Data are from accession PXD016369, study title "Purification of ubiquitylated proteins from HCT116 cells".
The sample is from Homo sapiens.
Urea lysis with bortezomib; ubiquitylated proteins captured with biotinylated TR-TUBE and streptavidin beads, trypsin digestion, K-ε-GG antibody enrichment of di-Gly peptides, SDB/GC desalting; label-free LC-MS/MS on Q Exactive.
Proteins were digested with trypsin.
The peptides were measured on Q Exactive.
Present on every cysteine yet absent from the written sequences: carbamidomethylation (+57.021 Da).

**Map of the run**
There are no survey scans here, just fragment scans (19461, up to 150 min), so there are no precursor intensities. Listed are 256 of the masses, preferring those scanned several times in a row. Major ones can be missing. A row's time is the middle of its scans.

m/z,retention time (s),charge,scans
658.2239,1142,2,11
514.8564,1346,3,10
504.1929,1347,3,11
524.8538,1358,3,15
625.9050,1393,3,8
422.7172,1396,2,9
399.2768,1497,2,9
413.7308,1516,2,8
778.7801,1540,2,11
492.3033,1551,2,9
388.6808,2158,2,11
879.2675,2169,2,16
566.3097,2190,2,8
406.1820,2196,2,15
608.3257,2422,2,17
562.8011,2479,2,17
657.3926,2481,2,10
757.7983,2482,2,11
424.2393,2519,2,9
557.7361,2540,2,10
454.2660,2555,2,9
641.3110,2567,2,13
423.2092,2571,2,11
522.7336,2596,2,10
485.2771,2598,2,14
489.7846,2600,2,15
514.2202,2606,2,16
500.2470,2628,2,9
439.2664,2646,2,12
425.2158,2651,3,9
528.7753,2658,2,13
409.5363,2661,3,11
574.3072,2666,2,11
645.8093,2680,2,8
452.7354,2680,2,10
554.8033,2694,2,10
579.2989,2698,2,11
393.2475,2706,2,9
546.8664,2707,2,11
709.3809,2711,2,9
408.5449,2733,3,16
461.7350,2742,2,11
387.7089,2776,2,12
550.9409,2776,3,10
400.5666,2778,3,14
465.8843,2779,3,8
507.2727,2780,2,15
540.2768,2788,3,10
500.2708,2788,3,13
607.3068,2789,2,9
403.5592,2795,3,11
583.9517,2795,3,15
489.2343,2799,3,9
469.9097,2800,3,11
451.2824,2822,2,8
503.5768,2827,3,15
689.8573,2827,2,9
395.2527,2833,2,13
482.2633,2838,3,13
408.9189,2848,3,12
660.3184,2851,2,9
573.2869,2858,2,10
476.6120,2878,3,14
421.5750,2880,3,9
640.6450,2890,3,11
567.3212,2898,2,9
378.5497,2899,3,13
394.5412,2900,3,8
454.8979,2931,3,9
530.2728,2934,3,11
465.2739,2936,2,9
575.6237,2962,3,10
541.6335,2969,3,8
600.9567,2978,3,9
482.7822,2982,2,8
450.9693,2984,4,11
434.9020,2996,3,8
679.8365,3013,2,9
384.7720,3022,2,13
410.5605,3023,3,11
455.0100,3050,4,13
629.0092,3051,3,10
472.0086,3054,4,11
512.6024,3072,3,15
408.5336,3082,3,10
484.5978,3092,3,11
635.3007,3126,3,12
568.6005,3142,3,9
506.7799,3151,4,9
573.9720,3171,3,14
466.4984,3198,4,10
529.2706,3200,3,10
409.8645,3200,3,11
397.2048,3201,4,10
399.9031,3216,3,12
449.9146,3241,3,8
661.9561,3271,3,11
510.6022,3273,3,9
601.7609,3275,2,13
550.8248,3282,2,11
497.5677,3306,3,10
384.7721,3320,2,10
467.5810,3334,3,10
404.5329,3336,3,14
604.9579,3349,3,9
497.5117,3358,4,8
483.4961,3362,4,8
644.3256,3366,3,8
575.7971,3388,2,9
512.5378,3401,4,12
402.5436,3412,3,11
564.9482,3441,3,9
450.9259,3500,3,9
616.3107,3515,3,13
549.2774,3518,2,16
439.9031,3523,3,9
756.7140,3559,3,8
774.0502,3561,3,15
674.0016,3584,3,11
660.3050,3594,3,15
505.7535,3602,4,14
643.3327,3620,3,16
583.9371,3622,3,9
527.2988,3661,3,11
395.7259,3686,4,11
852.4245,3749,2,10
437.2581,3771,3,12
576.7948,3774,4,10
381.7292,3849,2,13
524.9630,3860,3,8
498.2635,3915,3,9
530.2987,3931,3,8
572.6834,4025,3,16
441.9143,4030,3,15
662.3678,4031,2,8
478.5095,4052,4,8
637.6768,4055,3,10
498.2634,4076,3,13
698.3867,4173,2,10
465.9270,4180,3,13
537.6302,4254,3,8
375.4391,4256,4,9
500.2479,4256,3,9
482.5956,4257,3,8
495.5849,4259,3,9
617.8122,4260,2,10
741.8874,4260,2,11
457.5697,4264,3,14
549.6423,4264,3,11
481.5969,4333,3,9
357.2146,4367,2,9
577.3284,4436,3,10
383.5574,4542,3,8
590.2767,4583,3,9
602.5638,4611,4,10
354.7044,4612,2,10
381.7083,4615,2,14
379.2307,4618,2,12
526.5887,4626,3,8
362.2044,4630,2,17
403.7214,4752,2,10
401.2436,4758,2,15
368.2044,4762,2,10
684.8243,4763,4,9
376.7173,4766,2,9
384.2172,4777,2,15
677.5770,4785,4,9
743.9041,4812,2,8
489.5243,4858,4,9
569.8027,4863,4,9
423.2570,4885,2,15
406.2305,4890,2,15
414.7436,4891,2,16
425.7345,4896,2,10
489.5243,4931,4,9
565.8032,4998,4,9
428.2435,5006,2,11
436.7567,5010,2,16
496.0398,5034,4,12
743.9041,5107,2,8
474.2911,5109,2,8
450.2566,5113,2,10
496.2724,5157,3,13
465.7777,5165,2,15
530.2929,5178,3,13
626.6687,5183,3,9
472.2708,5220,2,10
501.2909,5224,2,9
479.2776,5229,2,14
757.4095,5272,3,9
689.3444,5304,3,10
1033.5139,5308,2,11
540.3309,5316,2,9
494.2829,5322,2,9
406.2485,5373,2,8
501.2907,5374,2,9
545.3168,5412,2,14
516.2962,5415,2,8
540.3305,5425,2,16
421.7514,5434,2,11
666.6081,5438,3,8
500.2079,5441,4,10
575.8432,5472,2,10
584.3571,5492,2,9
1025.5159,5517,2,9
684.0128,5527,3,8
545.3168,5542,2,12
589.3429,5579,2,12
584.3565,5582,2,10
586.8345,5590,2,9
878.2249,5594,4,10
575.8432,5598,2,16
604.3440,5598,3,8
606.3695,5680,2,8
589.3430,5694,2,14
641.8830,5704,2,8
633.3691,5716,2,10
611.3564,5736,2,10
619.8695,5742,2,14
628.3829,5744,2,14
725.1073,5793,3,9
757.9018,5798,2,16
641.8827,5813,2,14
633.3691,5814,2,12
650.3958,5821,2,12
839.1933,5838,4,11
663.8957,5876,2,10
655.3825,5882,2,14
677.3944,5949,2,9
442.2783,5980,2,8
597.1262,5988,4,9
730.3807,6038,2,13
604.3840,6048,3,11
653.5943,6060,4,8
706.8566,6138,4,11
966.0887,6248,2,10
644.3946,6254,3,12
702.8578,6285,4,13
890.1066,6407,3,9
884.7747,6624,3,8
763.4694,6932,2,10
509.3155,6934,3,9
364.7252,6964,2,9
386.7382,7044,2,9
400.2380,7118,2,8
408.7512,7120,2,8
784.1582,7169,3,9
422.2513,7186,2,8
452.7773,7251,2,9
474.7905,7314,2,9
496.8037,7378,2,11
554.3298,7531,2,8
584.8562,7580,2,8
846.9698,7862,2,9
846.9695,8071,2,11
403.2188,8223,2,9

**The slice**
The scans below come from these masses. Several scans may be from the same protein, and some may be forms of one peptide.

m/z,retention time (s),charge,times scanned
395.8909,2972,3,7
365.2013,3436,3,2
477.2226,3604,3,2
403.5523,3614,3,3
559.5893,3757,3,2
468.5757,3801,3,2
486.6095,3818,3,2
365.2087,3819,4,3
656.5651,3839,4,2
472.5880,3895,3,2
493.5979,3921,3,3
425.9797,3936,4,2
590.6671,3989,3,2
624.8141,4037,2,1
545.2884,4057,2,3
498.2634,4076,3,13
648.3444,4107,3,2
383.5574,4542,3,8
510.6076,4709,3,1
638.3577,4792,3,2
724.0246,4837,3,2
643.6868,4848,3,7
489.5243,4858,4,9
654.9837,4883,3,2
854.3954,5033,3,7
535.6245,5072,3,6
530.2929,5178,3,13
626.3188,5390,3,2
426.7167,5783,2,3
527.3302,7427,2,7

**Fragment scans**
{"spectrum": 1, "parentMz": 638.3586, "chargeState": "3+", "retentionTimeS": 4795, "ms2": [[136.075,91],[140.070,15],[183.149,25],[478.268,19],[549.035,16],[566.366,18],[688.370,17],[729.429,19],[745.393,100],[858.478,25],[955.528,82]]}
Proposed sequence: QTPK[GG]LLYPLGGQTNLR, good, 90%
Peak annotations: 136.075 (imm. Y), 478.268 (y9^2), 566.366 (int(PK[GG]LL)), 688.370 (y6), 729.429 (int(PK[GG]LLY)), 745.393 (y7), 858.478 (y8), 955.528 (y9)

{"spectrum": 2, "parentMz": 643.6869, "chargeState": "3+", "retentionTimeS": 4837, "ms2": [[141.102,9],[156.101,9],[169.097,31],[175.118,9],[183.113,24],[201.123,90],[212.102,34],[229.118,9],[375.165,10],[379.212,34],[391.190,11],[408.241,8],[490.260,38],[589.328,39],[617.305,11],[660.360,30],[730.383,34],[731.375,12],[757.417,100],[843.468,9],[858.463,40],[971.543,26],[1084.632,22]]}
Proposed sequence: EVPNYK[GG]LITPAVVSER, firm, 99%
Peak annotations: 141.102 (int(PA-CO)), 169.097 (int(PA)), 175.118 (y1), 201.123 (a2), 212.102 (int(PN)), 229.118 (b2), 375.165 (int(PNY)), 379.212 (y7^2), 391.190 (y3), 490.260 (y4), 589.328 (y5), 617.305 (int(PNYK[GG])), 660.360 (y6), 730.383 (int(PNYK[GG]L)), 757.417 (y7), 843.468 (int(PNYK[GG]LI)), 858.463 (y8), 971.543 (y9), 1084.632 (y10)

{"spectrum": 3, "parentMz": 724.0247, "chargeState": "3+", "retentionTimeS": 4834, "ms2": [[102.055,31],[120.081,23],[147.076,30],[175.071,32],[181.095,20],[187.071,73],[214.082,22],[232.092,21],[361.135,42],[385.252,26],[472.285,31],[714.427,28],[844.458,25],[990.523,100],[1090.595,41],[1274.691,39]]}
Proposed sequence: SSGEIVYCGQVFEK[GG]SPLR, good, 90%
Peak annotations: 102.055 (imm. E), 120.081 (imm. F), 147.076 (a2), 175.071 (b2), 187.071 (int(GE)), 214.082 (b3-H2O), 232.092 (b3), 361.135 (b4), 385.252 (y3), 472.285 (y4), 714.427 (y5), 990.523 (y7), 1274.691 (y10)

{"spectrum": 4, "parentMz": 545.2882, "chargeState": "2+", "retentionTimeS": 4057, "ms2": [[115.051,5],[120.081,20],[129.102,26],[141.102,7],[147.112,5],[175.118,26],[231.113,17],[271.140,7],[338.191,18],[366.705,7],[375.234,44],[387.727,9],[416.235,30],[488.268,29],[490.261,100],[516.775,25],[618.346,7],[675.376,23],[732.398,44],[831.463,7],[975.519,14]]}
Proposed sequence: [Gln->pyro-Glu]-QFVK[GG]DSIR, firm, 99%
Peak annotations: 120.081 (imm. F), 175.118 (y1), 231.113 (a2), 366.705 (y5^2), 375.234 (y3), 416.235 (y6^2), 490.261 (y4), 732.398 (y5), 831.463 (y6)

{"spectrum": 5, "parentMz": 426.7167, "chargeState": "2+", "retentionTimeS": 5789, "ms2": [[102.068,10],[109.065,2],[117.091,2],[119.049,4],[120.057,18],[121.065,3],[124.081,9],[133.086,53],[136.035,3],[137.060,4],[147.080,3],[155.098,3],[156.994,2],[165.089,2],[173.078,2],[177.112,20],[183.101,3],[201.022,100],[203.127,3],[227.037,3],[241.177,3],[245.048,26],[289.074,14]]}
Proposed sequence: unidentified

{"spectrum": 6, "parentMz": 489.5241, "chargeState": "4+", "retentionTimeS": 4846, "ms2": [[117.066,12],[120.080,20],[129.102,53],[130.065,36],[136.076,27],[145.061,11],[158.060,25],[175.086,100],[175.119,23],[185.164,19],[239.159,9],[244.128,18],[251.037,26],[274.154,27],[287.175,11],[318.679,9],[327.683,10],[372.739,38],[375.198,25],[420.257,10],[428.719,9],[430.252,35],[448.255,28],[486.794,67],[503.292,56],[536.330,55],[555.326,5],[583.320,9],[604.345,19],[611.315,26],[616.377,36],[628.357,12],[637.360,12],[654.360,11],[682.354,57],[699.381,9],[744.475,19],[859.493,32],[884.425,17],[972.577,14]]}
Proposed sequence: unidentified

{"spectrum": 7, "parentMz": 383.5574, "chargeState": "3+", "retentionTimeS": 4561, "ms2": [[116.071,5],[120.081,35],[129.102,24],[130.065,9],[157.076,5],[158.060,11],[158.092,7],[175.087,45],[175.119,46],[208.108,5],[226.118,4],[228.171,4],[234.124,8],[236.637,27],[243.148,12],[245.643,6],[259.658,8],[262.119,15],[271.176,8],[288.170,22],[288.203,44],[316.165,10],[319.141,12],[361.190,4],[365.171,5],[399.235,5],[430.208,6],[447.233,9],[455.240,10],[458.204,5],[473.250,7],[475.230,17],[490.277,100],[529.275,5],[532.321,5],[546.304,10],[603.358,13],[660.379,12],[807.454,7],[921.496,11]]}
Proposed sequence: VKNFGIW[Oxidation]LR, good, 90%
Peak annotations: 120.081 (imm. F), 158.092 (y1-NH3), 175.119 (y1), 228.171 (b2), 234.124 (int(NF-CO)), 245.643 (y3^2), 262.119 (int(NF)), 271.176 (y2-NH3), 288.170 (int(IW[Oxidation]-CO)), 288.203 (y2), 316.165 (int(IW[Oxidation])), 319.141 (int(NFG)), 447.233 (int(KNFG)), 473.250 (y3-NH3), 490.277 (y3), 529.275 (b5-NH3), 546.304 (b5), 603.358 (y4), 660.379 (y5), 807.454 (y6), 921.496 (y7)

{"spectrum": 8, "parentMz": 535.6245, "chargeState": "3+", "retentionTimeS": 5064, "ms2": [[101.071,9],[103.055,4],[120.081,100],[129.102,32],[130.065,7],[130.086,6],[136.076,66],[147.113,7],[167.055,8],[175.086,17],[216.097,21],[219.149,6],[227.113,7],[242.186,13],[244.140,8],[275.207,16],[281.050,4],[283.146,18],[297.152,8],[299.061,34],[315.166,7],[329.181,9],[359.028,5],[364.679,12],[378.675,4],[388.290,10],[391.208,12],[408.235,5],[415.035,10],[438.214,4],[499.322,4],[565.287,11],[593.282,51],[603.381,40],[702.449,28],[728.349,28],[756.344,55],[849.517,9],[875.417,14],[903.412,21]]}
Proposed sequence: SRFW[Oxidation]YFVSQLKK, good, 90%
Peak annotations: 101.071 (imm. Q), 120.081 (imm. F), 129.102 (y1-H2O), 130.086 (y1-NH3), 136.076 (imm. Y), 147.113 (y1), 216.097 (int(SQ)), 227.113 (b2-NH3), 242.186 (int(LK)), 244.140 (b2), 275.207 (y2), 315.166 (int(VSQ)), 329.181 (int(SQL)), 378.675 (b5^2), 388.290 (y3), 391.208 (b3), 499.322 (y4-NH3), 565.287 (a4), 593.282 (b4), 603.381 (y5), 702.449 (y6), 728.349 (a5), 756.344 (b5), 849.517 (y7), 875.417 (a6), 903.412 (b6)

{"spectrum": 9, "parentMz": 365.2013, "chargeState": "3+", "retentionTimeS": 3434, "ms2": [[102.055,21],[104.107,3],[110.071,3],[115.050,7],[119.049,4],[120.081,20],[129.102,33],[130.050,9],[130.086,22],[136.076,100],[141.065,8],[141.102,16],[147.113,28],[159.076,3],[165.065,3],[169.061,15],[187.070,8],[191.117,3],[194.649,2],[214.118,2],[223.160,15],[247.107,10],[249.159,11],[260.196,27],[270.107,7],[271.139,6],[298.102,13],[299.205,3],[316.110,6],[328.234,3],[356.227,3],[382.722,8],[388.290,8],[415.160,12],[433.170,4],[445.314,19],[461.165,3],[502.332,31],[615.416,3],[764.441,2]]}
Proposed sequence: EGEYIK[GG]LK, firm, 99%
Peak annotations: 102.055 (a1), 129.102 (y1-H2O), 130.086 (y1-NH3), 136.076 (imm. Y), 147.113 (y1), 159.076 (a2), 169.061 (b2-H2O), 187.070 (b2), 260.196 (y2), 298.102 (b3-H2O), 316.110 (b3), 328.234 (int(IK[GG]-CO)), 356.227 (int(IK[GG])), 461.165 (b4-H2O), 502.332 (y3), 615.416 (y4)

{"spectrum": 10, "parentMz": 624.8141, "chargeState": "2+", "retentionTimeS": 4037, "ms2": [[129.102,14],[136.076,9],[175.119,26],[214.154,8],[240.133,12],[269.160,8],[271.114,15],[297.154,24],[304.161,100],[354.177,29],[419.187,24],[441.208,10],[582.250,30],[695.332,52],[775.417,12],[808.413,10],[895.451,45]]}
Proposed sequence: [Gln->pyro-Glu]-QK[GG]SILYDER, firm, 99%
Peak annotations: 136.076 (imm. Y), 175.119 (y1), 304.161 (y2), 354.177 (b2), 419.187 (y3), 441.208 (b3), 582.250 (y4), 695.332 (y5), 808.413 (y6), 895.451 (y7)

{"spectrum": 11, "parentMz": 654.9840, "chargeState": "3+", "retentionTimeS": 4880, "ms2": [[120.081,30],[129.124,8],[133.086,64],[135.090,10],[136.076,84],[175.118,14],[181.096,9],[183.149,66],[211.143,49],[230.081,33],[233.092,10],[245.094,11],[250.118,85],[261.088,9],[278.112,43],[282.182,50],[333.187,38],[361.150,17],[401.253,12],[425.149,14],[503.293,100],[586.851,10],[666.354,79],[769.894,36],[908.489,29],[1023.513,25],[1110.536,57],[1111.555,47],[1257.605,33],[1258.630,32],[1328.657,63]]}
Proposed sequence: NYM[Oxidation]PLAFSDK[GG]YGLGTR, firm, 99%
Peak annotations: 120.081 (imm. F), 136.076 (imm. Y), 175.118 (y1), 183.149 (int(PL-CO)), 211.143 (int(PL)), 245.094 (int(M[Oxidation]P)), 250.118 (a2), 261.088 (b2-NH3), 278.112 (b2), 282.182 (int(PLA)), 333.187 (y3), 361.150 (b3-CH4SO), 425.149 (b3), 503.293 (y5), 666.354 (y6), 769.894 (y13^2), 908.489 (y7), 1023.513 (y8), 1110.536 (y9), 1257.605 (y10), 1328.657 (y11)

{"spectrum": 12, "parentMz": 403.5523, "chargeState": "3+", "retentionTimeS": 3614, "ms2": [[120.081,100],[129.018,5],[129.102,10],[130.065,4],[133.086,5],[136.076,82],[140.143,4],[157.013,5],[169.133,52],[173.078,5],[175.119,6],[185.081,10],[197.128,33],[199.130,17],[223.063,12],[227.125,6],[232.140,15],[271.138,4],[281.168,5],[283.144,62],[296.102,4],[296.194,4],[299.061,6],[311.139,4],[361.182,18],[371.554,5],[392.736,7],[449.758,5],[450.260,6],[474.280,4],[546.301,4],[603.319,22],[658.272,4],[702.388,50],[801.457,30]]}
Proposed sequence: FYPVVK[GG]EGR, firm, 99%
Peak annotations: 120.081 (imm. F), 136.076 (imm. Y), 169.133 (int(PV-CO)), 175.119 (y1), 197.128 (int(PV)), 232.140 (y2), 283.144 (a2), 311.139 (b2), 361.182 (y3), 449.758 (y7^2), 603.319 (y4), 702.388 (y5), 801.457 (y6)

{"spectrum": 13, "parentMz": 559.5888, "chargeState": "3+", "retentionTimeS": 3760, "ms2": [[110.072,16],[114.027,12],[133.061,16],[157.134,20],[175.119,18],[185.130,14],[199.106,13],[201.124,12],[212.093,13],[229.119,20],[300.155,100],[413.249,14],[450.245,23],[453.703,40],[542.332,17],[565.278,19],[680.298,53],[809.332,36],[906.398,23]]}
Proposed sequence: DQK[GG]AVDPEDDFQR, firm, 99%
Peak annotations: 175.119 (y1), 413.249 (int(K[GG]AV)), 450.245 (y3), 453.703 (y7^2), 565.278 (y4), 680.298 (y5), 809.332 (y6), 906.398 (y7)

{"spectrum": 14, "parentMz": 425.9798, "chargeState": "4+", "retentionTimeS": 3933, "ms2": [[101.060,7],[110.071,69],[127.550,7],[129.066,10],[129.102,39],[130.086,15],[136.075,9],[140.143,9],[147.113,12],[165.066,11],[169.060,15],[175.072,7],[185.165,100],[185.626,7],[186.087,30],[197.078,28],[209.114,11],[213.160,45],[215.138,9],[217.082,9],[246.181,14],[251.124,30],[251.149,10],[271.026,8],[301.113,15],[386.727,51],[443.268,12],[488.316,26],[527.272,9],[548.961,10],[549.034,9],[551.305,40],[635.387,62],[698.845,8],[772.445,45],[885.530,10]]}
Proposed sequence: VIGQDSSEIHFK[GG]VK, firm, 99%
Peak annotations: 110.071 (imm. H), 129.102 (y1-H2O), 130.086 (y1-NH3), 147.113 (y1), 175.072 (int(SS)), 185.165 (a2), 186.087 (int(GQ)), 213.160 (b2), 217.082 (int(SE)), 246.181 (y2), 251.149 (int(IH)), 301.113 (int(GQD)), 386.727 (y5^2), 443.268 (y6^2), 488.316 (y3), 527.272 (int(HFK[GG])), 551.305 (y8^2), 635.387 (y4), 772.445 (y5), 885.530 (y6)

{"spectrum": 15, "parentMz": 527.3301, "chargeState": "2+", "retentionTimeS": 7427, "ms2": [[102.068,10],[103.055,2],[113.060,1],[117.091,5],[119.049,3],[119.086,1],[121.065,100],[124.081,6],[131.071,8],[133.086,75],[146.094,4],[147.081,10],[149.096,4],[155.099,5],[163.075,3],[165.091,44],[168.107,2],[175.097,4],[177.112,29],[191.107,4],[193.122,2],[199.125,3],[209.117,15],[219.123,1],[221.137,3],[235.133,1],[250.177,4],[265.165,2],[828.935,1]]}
Proposed sequence: not identified

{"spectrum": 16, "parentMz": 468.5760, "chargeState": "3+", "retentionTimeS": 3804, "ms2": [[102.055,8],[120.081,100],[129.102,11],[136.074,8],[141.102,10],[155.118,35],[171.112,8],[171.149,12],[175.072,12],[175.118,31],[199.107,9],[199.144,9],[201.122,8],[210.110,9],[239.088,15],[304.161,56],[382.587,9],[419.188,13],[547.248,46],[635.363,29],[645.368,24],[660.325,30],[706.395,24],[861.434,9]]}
Proposed sequence: DSVK[GG]TVLQDER, firm, 99%
Peak annotations: 102.055 (imm. E), 175.072 (a2), 175.118 (y1), 304.161 (y2), 419.188 (y3), 547.248 (y4), 660.325 (y5)

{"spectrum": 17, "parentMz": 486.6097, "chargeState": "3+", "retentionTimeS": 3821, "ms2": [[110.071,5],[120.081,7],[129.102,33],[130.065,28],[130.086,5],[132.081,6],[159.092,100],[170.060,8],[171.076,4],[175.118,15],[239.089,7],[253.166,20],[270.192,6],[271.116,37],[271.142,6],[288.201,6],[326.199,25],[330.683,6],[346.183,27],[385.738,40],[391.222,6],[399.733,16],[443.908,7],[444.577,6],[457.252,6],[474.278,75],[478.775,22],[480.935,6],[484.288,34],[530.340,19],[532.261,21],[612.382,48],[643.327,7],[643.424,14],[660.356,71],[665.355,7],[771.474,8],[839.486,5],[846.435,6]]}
Proposed sequence: LRVDKWWGNRK, firm, 99%
Peak annotations: 129.102 (y1-H2O), 130.086 (y1-NH3), 159.092 (imm. W), 253.166 (b2-NH3), 270.192 (b2), 330.683 (y5^2), 391.222 (b6-NH3^2), 399.733 (b6^2), 457.252 (y4-NH3), 474.278 (y4), 480.935 (p-NH3^3), 484.288 (b4), 612.382 (b5), 643.327 (y5-NH3), 660.356 (y5), 846.435 (y6)

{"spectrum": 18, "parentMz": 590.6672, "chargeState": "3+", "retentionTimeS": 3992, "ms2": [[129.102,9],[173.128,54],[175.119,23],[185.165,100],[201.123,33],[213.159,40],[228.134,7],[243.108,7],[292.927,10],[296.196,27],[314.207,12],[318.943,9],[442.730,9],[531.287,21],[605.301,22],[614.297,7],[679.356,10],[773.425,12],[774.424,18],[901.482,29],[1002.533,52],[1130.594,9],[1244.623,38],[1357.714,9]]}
Proposed sequence: VLTVINQTQK[GG]ENLR, firm, 99%
Peak annotations: 173.128 (int(TV-CO)), 175.119 (y1), 185.165 (a2), 201.123 (int(TV)), 213.159 (b2), 228.134 (int(IN)), 243.108 (int(NQ)), 296.196 (b3-H2O), 314.207 (b3), 442.730 (y6-NH3^2), 531.287 (y4), 679.356 (y10^2), 773.425 (y5), 901.482 (y6), 1002.533 (y7), 1130.594 (y8), 1244.623 (y9), 1357.714 (y10)

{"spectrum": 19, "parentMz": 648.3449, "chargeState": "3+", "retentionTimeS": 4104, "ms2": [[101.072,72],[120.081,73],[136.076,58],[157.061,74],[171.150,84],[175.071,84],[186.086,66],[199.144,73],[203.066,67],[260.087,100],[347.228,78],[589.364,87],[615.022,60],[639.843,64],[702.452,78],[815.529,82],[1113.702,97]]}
Proposed sequence: SDGAEGQGQGQLLIK[GG]TVK, good, 90%
Peak annotations: 101.072 (imm. Q), 175.071 (a2), 186.086 (int(GQ)), 203.066 (b2), 260.087 (b3), 347.228 (y3), 589.364 (y4), 702.452 (y5), 815.529 (y6), 1113.702 (y9)

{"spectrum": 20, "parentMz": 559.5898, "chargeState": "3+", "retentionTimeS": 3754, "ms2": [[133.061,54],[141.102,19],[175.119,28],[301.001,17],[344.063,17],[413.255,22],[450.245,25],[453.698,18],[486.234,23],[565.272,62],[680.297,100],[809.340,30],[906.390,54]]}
Same precursor as scan 13 and at about the same time. Recurring here: that scan's y1, y3, y4, y5, y6, y7 and y7^2.
Proposed sequence: DQK[GG]AVDPEDDFQR, firm, 99%
Peak annotations: 175.119 (y1), 450.245 (y3), 453.698 (y7^2), 486.234 (b3), 565.272 (y4), 680.297 (y5), 809.340 (y6), 906.390 (y7)

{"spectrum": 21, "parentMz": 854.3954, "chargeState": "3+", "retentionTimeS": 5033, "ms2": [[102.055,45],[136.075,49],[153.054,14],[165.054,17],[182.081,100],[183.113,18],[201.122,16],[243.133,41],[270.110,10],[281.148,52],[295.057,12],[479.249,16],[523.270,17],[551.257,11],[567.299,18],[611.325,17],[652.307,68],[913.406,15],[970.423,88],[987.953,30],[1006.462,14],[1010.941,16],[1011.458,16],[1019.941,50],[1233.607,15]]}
Proposed sequence: IADNHTPK[GG]ELGM[Oxidation]EEEDVIEVY, good, 90%
Peak annotations: 102.055 (imm. E), 136.075 (imm. Y), 182.081 (y1), 243.133 (int(EL)), 281.148 (y2), 523.270 (y4), 551.257 (b5), 652.307 (b6), 970.423 (b16^2), 1010.941 (b17-H2O^2), 1011.458 (b17-NH3^2), 1019.941 (b17^2), 1233.607 (b10)

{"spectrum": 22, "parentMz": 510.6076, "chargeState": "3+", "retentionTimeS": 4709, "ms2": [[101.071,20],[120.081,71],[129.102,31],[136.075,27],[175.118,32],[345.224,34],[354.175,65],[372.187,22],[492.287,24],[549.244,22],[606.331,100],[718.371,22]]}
Proposed sequence: EK[GG]PVDLQNFGLR, good, 90%
Peak annotations: 101.071 (imm. Q), 120.081 (imm. F), 175.118 (y1), 345.224 (y3), 354.175 (b2-H2O), 372.187 (b2), 492.287 (y4), 606.331 (y5)

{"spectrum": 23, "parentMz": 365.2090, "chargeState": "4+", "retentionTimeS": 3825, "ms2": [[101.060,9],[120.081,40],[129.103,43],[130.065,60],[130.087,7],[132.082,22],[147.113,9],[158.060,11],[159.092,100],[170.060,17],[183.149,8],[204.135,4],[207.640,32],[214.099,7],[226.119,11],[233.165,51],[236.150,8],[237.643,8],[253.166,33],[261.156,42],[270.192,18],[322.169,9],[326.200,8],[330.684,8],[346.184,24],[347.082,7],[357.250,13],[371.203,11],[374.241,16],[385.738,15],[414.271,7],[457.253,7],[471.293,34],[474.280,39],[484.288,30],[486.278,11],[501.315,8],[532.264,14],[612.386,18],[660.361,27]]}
The same neutral mass as scan 17, in a different charge state and at about the same time. Recurring here: scan 17's b2, b4, b5, y4, y5 and y5^2.
Proposed sequence: LRVDKWWGNRK, firm, 99%
Peak annotations: 129.103 (y1-H2O), 130.087 (y1-NH3), 147.113 (y1), 159.092 (imm. W), 237.643 (y4^2), 253.166 (b2-NH3), 270.192 (b2), 322.169 (y5-NH3^2), 330.684 (y5^2), 371.203 (int(RVD)), 457.253 (y4-NH3), 474.280 (y4), 484.288 (b4), 612.386 (b5), 660.361 (y5)

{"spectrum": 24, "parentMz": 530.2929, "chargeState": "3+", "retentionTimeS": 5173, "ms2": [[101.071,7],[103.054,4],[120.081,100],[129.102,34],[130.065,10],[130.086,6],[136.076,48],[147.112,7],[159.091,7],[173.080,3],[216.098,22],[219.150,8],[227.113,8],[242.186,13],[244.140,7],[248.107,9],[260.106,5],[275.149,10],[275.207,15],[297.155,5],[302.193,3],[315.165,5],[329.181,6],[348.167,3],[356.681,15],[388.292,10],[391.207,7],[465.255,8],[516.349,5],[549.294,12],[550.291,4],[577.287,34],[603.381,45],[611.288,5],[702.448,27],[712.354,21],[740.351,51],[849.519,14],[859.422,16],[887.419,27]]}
Relative to scan 8, the neutral mass is about 15.99 Da lighter. Shared peaks include scan 8's b2, b3, y1, y2, y3, y5, y6 and y7. Moved by the same mass: scan 8's b4 to 577.287, b5 to 740.351, b6 to 887.419.
Proposed sequence: SRFWYFVSQLKK, firm, 99%
Peak annotations: 101.071 (imm. Q), 120.081 (imm. F), 129.102 (y1-H2O), 130.086 (y1-NH3), 136.076 (imm. Y), 147.112 (y1), 159.091 (imm. W), 216.098 (int(SQ)), 227.113 (b2-NH3), 242.186 (int(LK)), 244.140 (b2), 275.207 (y2), 297.155 (int(VSQ-H2O)), 302.193 (y5^2), 315.165 (int(VSQ)), 329.181 (int(SQL)), 388.292 (y3), 391.207 (b3), 516.349 (y4), 549.294 (a4), 577.287 (b4), 603.381 (y5), 702.448 (y6), 712.354 (a5), 740.351 (b5), 849.519 (y7), 859.422 (a6), 887.419 (b6)

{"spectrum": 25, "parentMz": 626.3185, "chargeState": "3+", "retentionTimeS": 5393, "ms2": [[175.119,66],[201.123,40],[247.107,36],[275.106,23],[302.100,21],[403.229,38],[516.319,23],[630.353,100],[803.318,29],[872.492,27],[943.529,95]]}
Proposed sequence: QYDIDDAIAK[GG]NLIDR, good, 90%
Peak annotations: 175.119 (y1), 302.100 (int(DDA)), 403.229 (y3), 516.319 (y4), 630.353 (y5), 803.318 (b7-H2O), 872.492 (y6), 943.529 (y7)

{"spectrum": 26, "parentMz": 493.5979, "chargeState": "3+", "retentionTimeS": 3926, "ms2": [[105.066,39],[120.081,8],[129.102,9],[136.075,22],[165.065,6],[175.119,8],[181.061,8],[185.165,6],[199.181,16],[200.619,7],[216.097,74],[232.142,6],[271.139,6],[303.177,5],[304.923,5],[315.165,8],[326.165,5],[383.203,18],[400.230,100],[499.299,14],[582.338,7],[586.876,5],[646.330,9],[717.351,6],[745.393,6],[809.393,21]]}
Proposed sequence: SQVLK[GG]YM[Oxidation]VPGAR, firm, 99%
Peak annotations: 136.075 (imm. Y), 175.119 (y1), 200.619 (y4^2), 216.097 (b2), 303.177 (y3), 315.165 (b3), 383.203 (y4-NH3), 400.230 (y4), 499.299 (y5), 582.338 (y6-CH4SO), 646.330 (y6), 745.393 (y7-CH4SO), 809.393 (y7)

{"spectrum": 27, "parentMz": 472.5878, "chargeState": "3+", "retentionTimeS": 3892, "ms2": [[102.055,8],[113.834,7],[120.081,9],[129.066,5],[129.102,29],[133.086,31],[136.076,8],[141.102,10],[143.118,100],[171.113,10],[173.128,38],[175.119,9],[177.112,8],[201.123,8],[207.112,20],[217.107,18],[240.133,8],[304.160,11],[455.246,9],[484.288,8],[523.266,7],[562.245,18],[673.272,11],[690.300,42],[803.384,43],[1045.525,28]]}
Proposed sequence: GISIK[GG]LQEEER, firm, 99%
Peak annotations: 102.055 (imm. E), 143.118 (a2), 171.113 (b2), 173.128 (int(IS-CO)), 175.119 (y1), 201.123 (int(IS)), 217.107 (y3^2), 240.133 (b3-H2O), 304.160 (y2), 484.288 (int(K[GG]LQ)), 523.266 (y7^2), 562.245 (y4), 673.272 (y5-NH3), 690.300 (y5), 803.384 (y6), 1045.525 (y7)

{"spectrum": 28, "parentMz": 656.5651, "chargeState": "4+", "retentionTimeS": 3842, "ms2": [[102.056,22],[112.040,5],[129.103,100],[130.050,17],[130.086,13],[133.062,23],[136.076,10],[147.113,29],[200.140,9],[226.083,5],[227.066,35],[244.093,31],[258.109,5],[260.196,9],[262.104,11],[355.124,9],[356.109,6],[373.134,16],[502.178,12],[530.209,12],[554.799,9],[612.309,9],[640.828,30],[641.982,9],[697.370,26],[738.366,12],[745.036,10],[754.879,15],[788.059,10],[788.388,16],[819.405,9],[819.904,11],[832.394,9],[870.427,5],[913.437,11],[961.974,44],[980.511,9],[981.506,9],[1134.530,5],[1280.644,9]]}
Proposed sequence: [Acetyl]-SDQEAKPSTEDLGDKK[GG]EGEYIK, fair, 75%; [Acetyl]-SDQEAKPSTEDLGDK[GG]KEGEYIK, speculative, 25%
Positional isomers that this scan does not fully resolve.
Peak annotations (top candidate): 102.056 (a1), 129.103 (y1-H2O), 130.050 (b1), 130.086 (y1-NH3), 136.076 (imm. Y), 147.113 (y1), 200.140 (int(AK)), 227.066 (b2-H2O), 244.093 (int(DQ)), 258.109 (int(QE)), 260.196 (y2), 355.124 (b3-H2O), 356.109 (b3-NH3), 373.134 (b3), 502.178 (b4), 530.209 (int(PSTED)), 554.799 (y8^2), 612.309 (y9^2), 640.828 (y10^2), 697.370 (y11^2), 738.366 (y6), 754.879 (y12^2), 819.405 (y13^2), 819.904 (y13^2+i), 913.437 (y15^2), 961.974 (y16^2), 980.511 (y7), 981.506 (y7+i), 1280.644 (y10)

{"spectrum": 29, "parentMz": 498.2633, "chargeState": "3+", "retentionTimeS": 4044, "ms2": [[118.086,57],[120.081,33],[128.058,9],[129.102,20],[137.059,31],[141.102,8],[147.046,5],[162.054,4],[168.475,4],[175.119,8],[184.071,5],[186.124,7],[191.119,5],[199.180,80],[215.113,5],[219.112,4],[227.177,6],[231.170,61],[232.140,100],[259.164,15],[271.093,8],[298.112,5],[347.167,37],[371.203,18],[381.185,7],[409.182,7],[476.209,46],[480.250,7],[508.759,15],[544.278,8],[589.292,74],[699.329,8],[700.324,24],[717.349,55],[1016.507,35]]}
Proposed sequence: none found

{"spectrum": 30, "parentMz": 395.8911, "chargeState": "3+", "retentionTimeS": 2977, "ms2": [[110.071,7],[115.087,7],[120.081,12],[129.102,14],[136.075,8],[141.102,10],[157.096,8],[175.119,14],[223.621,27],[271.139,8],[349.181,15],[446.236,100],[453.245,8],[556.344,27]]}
Proposed sequence: LK[GG]LSPSPSSR, good, 90%
Peak annotations: 175.119 (y1), 223.621 (y4^2), 349.181 (y3), 446.236 (y4), 556.344 (b4)

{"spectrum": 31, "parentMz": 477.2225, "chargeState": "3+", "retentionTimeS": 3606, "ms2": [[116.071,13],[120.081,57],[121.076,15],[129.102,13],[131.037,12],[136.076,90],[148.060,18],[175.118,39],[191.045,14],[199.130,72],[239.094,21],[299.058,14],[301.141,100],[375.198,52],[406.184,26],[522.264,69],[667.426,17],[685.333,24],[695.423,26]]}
Proposed sequence: CNK[GG]EVYFAER, good, 90%
Peak annotations: 120.081 (imm. F), 136.076 (imm. Y), 175.118 (y1), 375.198 (y3), 522.264 (y4), 685.333 (y5)

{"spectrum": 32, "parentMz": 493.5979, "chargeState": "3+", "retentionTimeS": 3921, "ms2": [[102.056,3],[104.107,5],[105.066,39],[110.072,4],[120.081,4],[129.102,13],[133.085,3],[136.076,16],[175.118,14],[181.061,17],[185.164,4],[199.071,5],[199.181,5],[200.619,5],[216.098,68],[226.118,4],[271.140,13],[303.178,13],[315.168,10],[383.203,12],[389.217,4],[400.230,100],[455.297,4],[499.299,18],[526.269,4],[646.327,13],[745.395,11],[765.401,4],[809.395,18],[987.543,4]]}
Same precursor as scan 26 and at about the same time. Shared peaks include scan 26's b3, y1, y3, y4, y4^2, y5, y6 and y7.
Proposed sequence: SQVLK[GG]YM[Oxidation]VPGAR, firm, 99%
Peak annotations: 136.076 (imm. Y), 175.118 (y1), 199.071 (b2-NH3), 200.619 (y4^2), 216.098 (b2), 226.118 (int(PGA)), 303.178 (y3), 315.168 (b3), 383.203 (y4-NH3), 400.230 (y4), 455.297 (int(VLK[GG])), 499.299 (y5), 526.269 (y8^2), 646.327 (y6), 745.395 (y7-CH4SO), 809.395 (y7), 987.543 (y8-CH4SO)

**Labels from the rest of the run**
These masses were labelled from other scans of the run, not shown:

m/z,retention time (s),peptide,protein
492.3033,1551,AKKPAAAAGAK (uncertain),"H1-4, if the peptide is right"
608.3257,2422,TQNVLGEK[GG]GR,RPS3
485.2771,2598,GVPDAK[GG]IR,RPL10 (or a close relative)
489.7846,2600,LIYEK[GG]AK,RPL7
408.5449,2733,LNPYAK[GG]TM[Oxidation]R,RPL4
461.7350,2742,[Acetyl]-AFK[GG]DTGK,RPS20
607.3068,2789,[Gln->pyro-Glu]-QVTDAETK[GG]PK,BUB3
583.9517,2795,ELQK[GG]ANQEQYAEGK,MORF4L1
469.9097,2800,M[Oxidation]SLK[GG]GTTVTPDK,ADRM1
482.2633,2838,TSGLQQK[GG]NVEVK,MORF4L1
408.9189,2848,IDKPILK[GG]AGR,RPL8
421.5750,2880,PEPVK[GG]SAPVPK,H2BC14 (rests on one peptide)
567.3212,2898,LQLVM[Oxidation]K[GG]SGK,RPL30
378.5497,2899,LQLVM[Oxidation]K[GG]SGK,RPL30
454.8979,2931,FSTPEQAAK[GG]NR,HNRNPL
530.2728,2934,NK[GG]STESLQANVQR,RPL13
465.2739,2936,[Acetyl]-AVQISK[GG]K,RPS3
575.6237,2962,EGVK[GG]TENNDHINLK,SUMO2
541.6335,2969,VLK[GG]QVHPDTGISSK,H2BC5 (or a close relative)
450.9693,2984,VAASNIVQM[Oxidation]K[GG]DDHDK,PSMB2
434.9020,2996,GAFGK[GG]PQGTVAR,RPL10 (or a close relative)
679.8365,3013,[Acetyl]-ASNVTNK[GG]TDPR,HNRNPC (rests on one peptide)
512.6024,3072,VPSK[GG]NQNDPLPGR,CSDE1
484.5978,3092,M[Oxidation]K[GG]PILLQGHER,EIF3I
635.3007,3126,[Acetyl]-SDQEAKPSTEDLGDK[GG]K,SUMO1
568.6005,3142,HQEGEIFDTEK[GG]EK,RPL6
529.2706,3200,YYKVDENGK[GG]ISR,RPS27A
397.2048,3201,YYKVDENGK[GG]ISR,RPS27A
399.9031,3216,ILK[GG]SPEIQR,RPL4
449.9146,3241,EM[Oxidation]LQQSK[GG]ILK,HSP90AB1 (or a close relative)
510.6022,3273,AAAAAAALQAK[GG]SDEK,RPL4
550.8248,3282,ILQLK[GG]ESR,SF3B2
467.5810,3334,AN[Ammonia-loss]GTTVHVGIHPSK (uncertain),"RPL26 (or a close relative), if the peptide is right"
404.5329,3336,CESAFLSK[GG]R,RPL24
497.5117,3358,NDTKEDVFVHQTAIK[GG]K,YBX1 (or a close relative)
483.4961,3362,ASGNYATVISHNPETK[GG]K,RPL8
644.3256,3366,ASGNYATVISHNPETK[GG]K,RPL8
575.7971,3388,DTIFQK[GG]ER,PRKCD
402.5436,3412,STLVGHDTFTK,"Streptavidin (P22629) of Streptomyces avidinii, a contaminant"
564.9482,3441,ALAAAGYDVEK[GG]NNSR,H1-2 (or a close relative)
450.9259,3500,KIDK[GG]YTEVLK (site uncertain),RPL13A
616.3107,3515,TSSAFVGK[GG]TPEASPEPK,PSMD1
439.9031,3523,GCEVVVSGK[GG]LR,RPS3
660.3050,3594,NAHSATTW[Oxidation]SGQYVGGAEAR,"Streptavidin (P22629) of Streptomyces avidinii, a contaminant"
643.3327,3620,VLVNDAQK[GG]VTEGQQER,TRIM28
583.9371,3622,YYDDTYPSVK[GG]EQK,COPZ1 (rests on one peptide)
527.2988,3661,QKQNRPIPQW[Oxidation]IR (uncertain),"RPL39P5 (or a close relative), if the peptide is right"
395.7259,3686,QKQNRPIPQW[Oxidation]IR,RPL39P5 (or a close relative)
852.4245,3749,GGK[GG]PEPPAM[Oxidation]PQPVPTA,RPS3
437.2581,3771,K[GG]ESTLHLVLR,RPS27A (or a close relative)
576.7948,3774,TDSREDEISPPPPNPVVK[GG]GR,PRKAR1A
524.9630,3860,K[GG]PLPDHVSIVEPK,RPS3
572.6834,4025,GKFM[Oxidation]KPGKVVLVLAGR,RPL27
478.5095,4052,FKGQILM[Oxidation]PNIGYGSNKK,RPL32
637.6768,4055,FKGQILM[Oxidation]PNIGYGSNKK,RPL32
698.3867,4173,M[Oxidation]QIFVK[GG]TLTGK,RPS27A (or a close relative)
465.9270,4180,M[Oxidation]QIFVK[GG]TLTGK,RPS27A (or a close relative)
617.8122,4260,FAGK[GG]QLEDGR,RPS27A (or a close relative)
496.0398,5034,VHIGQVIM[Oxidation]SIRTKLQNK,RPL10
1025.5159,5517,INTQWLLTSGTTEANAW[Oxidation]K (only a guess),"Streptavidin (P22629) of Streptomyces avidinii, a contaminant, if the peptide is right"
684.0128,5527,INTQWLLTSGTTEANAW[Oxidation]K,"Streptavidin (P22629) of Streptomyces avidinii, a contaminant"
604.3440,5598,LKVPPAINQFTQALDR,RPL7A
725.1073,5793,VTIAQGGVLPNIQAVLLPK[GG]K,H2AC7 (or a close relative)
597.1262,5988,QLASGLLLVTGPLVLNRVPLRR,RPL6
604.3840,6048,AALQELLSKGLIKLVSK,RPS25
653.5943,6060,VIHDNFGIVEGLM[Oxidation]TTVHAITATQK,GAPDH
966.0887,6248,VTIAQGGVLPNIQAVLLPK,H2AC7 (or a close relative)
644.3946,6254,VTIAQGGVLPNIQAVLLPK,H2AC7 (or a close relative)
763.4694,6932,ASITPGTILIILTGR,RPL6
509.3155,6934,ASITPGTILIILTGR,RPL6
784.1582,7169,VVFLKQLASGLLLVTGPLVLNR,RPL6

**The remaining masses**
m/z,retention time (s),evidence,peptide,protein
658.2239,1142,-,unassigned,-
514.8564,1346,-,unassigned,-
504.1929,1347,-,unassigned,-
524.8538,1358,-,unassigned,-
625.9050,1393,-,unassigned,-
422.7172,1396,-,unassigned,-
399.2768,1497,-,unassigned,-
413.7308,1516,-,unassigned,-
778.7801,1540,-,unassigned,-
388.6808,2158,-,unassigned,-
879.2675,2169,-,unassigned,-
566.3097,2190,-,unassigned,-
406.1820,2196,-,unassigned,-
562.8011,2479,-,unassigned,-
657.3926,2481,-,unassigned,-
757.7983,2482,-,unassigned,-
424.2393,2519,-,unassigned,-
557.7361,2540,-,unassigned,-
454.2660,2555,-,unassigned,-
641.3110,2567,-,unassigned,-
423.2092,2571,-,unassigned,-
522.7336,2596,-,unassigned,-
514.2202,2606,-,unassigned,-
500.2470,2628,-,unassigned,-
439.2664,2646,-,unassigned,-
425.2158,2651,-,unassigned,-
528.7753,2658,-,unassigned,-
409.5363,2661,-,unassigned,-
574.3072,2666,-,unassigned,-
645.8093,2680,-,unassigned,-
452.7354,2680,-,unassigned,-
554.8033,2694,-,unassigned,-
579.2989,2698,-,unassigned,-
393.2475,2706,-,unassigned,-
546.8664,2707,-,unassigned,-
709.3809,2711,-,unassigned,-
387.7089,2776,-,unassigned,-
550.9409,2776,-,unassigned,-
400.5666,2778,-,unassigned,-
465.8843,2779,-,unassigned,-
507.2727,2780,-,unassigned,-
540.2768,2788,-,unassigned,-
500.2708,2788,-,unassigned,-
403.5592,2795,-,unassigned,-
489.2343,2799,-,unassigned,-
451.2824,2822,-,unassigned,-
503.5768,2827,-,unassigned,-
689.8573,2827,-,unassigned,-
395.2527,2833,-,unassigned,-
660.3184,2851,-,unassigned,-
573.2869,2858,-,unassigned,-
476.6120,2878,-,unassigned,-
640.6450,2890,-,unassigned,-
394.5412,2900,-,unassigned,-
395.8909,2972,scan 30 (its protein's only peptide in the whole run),LK[GG]LSPSPSSR,LMNB1 (or a close relative) (rests on one peptide)
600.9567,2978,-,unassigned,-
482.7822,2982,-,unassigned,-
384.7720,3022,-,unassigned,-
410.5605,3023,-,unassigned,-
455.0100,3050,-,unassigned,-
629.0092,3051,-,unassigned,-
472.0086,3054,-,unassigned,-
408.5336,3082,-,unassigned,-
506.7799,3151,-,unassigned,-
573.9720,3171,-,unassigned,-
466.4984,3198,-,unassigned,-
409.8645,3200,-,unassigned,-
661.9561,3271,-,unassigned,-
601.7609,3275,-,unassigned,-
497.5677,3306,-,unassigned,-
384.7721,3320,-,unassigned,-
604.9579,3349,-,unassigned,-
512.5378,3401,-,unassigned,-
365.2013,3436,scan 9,EGEYIK[GG]LK,SUMO1
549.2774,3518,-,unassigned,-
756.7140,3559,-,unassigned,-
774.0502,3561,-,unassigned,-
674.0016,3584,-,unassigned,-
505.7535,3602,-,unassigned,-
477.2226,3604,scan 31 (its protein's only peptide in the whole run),CNK[GG]EVYFAER,CRIP1 (rests on one peptide)
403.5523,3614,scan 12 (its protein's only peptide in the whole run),FYPVVK[GG]EGR,LARP1 (rests on one peptide)
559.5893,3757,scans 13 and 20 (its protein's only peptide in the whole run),DQK[GG]AVDPEDDFQR,EBNA1BP2 (rests on one peptide)
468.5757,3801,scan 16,DSVK[GG]TVLQDER,NUP188
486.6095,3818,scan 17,LRVDKWWGNRK,RPL9
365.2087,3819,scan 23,LRVDKWWGNRK,RPL9
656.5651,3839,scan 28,[Acetyl]-SDQEAKPSTEDLGDKK[GG]EGEYIK (site uncertain),SUMO1
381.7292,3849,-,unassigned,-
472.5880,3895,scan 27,GISIK[GG]LQEEER,RPS17
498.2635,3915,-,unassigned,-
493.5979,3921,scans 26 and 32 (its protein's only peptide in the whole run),SQVLK[GG]YM[Oxidation]VPGAR,HECTD1 (rests on one peptide)
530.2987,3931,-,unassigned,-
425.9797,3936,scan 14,VIGQDSSEIHFK[GG]VK,SUMO1 (or a close relative)
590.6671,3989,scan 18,VLTVINQTQK[GG]ENLR,RPL35
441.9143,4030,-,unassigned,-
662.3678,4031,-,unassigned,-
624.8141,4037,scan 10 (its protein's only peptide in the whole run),[Gln->pyro-Glu]-QK[GG]SILYDER,PSMA2 (rests on one peptide)
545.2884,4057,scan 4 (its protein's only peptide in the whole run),[Gln->pyro-Glu]-QFVK[GG]DSIR,SEC61G (rests on one peptide)
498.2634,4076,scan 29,unassigned,-
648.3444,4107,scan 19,SDGAEGQGQGQLLIK[GG]TVK,NUP188
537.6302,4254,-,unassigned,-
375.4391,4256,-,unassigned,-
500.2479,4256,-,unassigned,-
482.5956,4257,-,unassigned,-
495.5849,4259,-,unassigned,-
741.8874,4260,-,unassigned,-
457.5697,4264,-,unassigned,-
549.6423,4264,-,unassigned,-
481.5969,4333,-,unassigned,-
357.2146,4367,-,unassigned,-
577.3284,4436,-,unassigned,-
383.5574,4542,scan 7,VKNFGIW[Oxidation]LR,RPL18A
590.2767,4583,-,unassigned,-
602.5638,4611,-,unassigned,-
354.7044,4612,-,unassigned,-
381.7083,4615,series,"likely a PEG-type polymer or detergent, one of a series 44.026 Da apart in neutral mass",-
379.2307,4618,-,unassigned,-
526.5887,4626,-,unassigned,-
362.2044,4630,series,"likely a PEG-type polymer or detergent, one of a series 44.026 Da apart in neutral mass",-
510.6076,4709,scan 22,EK[GG]PVDLQNFGLR,SMARCC1
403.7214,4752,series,"likely a PEG-type polymer or detergent, one of a series 44.026 Da apart in neutral mass",-
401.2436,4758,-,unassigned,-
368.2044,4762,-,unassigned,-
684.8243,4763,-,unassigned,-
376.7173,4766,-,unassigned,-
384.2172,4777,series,"likely a PEG-type polymer or detergent, one of a series 44.026 Da apart in neutral mass",-
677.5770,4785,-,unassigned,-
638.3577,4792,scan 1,QTPK[GG]LLYPLGGQTNLR,NUP188
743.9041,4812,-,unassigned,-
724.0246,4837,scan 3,SSGEIVYCGQVFEK[GG]SPLR,RPL18A
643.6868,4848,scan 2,EVPNYK[GG]LITPAVVSER,RPS25
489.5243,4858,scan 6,unassigned,-
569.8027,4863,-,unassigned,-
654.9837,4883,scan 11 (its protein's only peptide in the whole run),NYM[Oxidation]PLAFSDK[GG]YGLGTR,DCTN4 (rests on one peptide)
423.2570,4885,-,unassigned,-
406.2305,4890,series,"likely a PEG-type polymer or detergent, one of a series 44.026 Da apart in neutral mass",-
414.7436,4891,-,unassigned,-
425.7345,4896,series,"likely a PEG-type polymer or detergent, one of a series 44.026 Da apart in neutral mass",-
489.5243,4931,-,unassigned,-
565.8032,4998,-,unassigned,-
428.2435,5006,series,"likely a PEG-type polymer or detergent, one of a series 44.026 Da apart in neutral mass",-
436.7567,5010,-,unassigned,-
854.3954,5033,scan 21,IADNHTPK[GG]ELGM[Oxidation]EEEDVIEVY,SUMO1
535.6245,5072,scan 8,SRFW[Oxidation]YFVSQLKK,RPL18A
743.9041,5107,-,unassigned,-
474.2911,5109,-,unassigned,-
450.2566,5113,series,"likely a PEG-type polymer or detergent, one of a series 44.026 Da apart in neutral mass",-
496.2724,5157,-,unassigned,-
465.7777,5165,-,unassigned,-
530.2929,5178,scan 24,SRFWYFVSQLKK,RPL18A
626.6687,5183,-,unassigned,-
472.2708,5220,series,"likely a PEG-type polymer or detergent, one of a series 44.026 Da apart in neutral mass",-
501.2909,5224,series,"likely a PEG-type polymer or detergent, one of a series 44.026 Da apart in neutral mass",-
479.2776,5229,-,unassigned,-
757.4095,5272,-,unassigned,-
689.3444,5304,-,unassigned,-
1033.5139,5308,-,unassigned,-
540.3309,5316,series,"likely a PEG-type polymer or detergent, one of a series 44.026 Da apart in neutral mass",-
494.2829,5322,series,"likely a PEG-type polymer or detergent, one of a series 44.026 Da apart in neutral mass",-
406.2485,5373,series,"likely a PEG-type polymer or detergent, one of a series 44.026 Da apart in neutral mass",-
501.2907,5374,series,"likely a PEG-type polymer or detergent, one of a series 44.026 Da apart in neutral mass",-
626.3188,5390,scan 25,QYDIDDAIAK[GG]NLIDR,PLEC
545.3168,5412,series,"likely a PEG-type polymer or detergent, one of a series 44.026 Da apart in neutral mass",-
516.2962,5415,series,"likely a PEG-type polymer or detergent, one of a series 44.026 Da apart in neutral mass",-
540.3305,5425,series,"likely a PEG-type polymer or detergent, one of a series 44.026 Da apart in neutral mass",-
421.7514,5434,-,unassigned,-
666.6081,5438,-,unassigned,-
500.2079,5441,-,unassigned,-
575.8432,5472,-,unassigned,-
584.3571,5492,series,"likely a PEG-type polymer or detergent, one of a series 44.026 Da apart in neutral mass",-
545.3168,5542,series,"likely a PEG-type polymer or detergent, one of a series 44.026 Da apart in neutral mass",-
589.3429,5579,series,"likely a PEG-type polymer or detergent, one of a series 44.026 Da apart in neutral mass",-
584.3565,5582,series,"likely a PEG-type polymer or detergent, one of a series 44.026 Da apart in neutral mass",-
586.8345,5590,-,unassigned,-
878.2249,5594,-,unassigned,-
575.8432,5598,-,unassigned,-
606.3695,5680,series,"likely a PEG-type polymer or detergent, one of a series 44.026 Da apart in neutral mass",-
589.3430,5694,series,"likely a PEG-type polymer or detergent, one of a series 44.026 Da apart in neutral mass",-
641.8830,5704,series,"likely a PEG-type polymer or detergent, one of a series 44.026 Da apart in neutral mass",-
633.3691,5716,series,"likely a PEG-type polymer or detergent, one of a series 44.026 Da apart in neutral mass",-
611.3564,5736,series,"likely a PEG-type polymer or detergent, one of a series 44.026 Da apart in neutral mass",-
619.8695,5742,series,"likely a PEG-type polymer or detergent, one of a series 44.026 Da apart in neutral mass",-
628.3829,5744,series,"likely a PEG-type polymer or detergent, one of a series 44.026 Da apart in neutral mass",-
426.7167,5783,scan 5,unassigned,-
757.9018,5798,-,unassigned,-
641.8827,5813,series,"likely a PEG-type polymer or detergent, one of a series 44.026 Da apart in neutral mass",-
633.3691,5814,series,"likely a PEG-type polymer or detergent, one of a series 44.026 Da apart in neutral mass",-
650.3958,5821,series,"likely a PEG-type polymer or detergent, one of a series 44.026 Da apart in neutral mass",-
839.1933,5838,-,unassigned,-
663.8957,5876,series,"likely a PEG-type polymer or detergent, one of a series 44.026 Da apart in neutral mass",-
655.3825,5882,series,"likely a PEG-type polymer or detergent, one of a series 44.026 Da apart in neutral mass",-
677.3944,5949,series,"likely a PEG-type polymer or detergent, one of a series 44.026 Da apart in neutral mass",-
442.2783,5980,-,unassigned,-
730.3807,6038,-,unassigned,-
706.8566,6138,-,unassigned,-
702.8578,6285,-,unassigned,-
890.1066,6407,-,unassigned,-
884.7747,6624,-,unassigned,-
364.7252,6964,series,"likely a PEG-type polymer or detergent, one of a series 44.026 Da apart in neutral mass",-
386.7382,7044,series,"likely a PEG-type polymer or detergent, one of a series 44.026 Da apart in neutral mass",-
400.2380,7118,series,"likely a PEG-type polymer or detergent, one of a series 44.026 Da apart in neutral mass",-
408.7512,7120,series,"likely a PEG-type polymer or detergent, one of a series 44.026 Da apart in neutral mass",-
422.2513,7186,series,"likely a PEG-type polymer or detergent, one of a series 44.026 Da apart in neutral mass",-
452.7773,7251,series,"likely a PEG-type polymer or detergent, one of a series 44.026 Da apart in neutral mass",-
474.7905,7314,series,"likely a PEG-type polymer or detergent, one of a series 44.026 Da apart in neutral mass",-
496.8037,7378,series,"likely a PEG-type polymer or detergent, one of a series 44.026 Da apart in neutral mass",-
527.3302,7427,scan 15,"likely a PEG-type polymer or detergent, one of a series 44.026 Da apart in neutral mass",-
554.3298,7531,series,"likely a PEG-type polymer or detergent, one of a series 44.026 Da apart in neutral mass",-
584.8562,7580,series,"likely a PEG-type polymer or detergent, one of a series 44.026 Da apart in neutral mass",-
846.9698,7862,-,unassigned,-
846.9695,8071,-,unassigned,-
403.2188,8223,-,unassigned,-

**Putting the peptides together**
- Scans 1, 16 and 19: 3 peptides of Nucleoporin NUP188 (NUP188, Q5SRE5). These scans cover residues 106-116, 497-512 and 798-815 of its 1749 residues.
- Scans 3, 7, 8 and 24: 3 peptides of Large ribosomal subunit protein eL20 (RPL18A, Q02543). These scans cover residues 42-53 and 57-83 of its 176 residues.
- Scans 9, 14, 21 and 28: 4 peptides of Small ubiquitin-related modifier 1 (SUMO1, P63165). These scans cover residues 2-39 and 71-91 of its 101 residues. 1 of the peptides could also come from a close relative.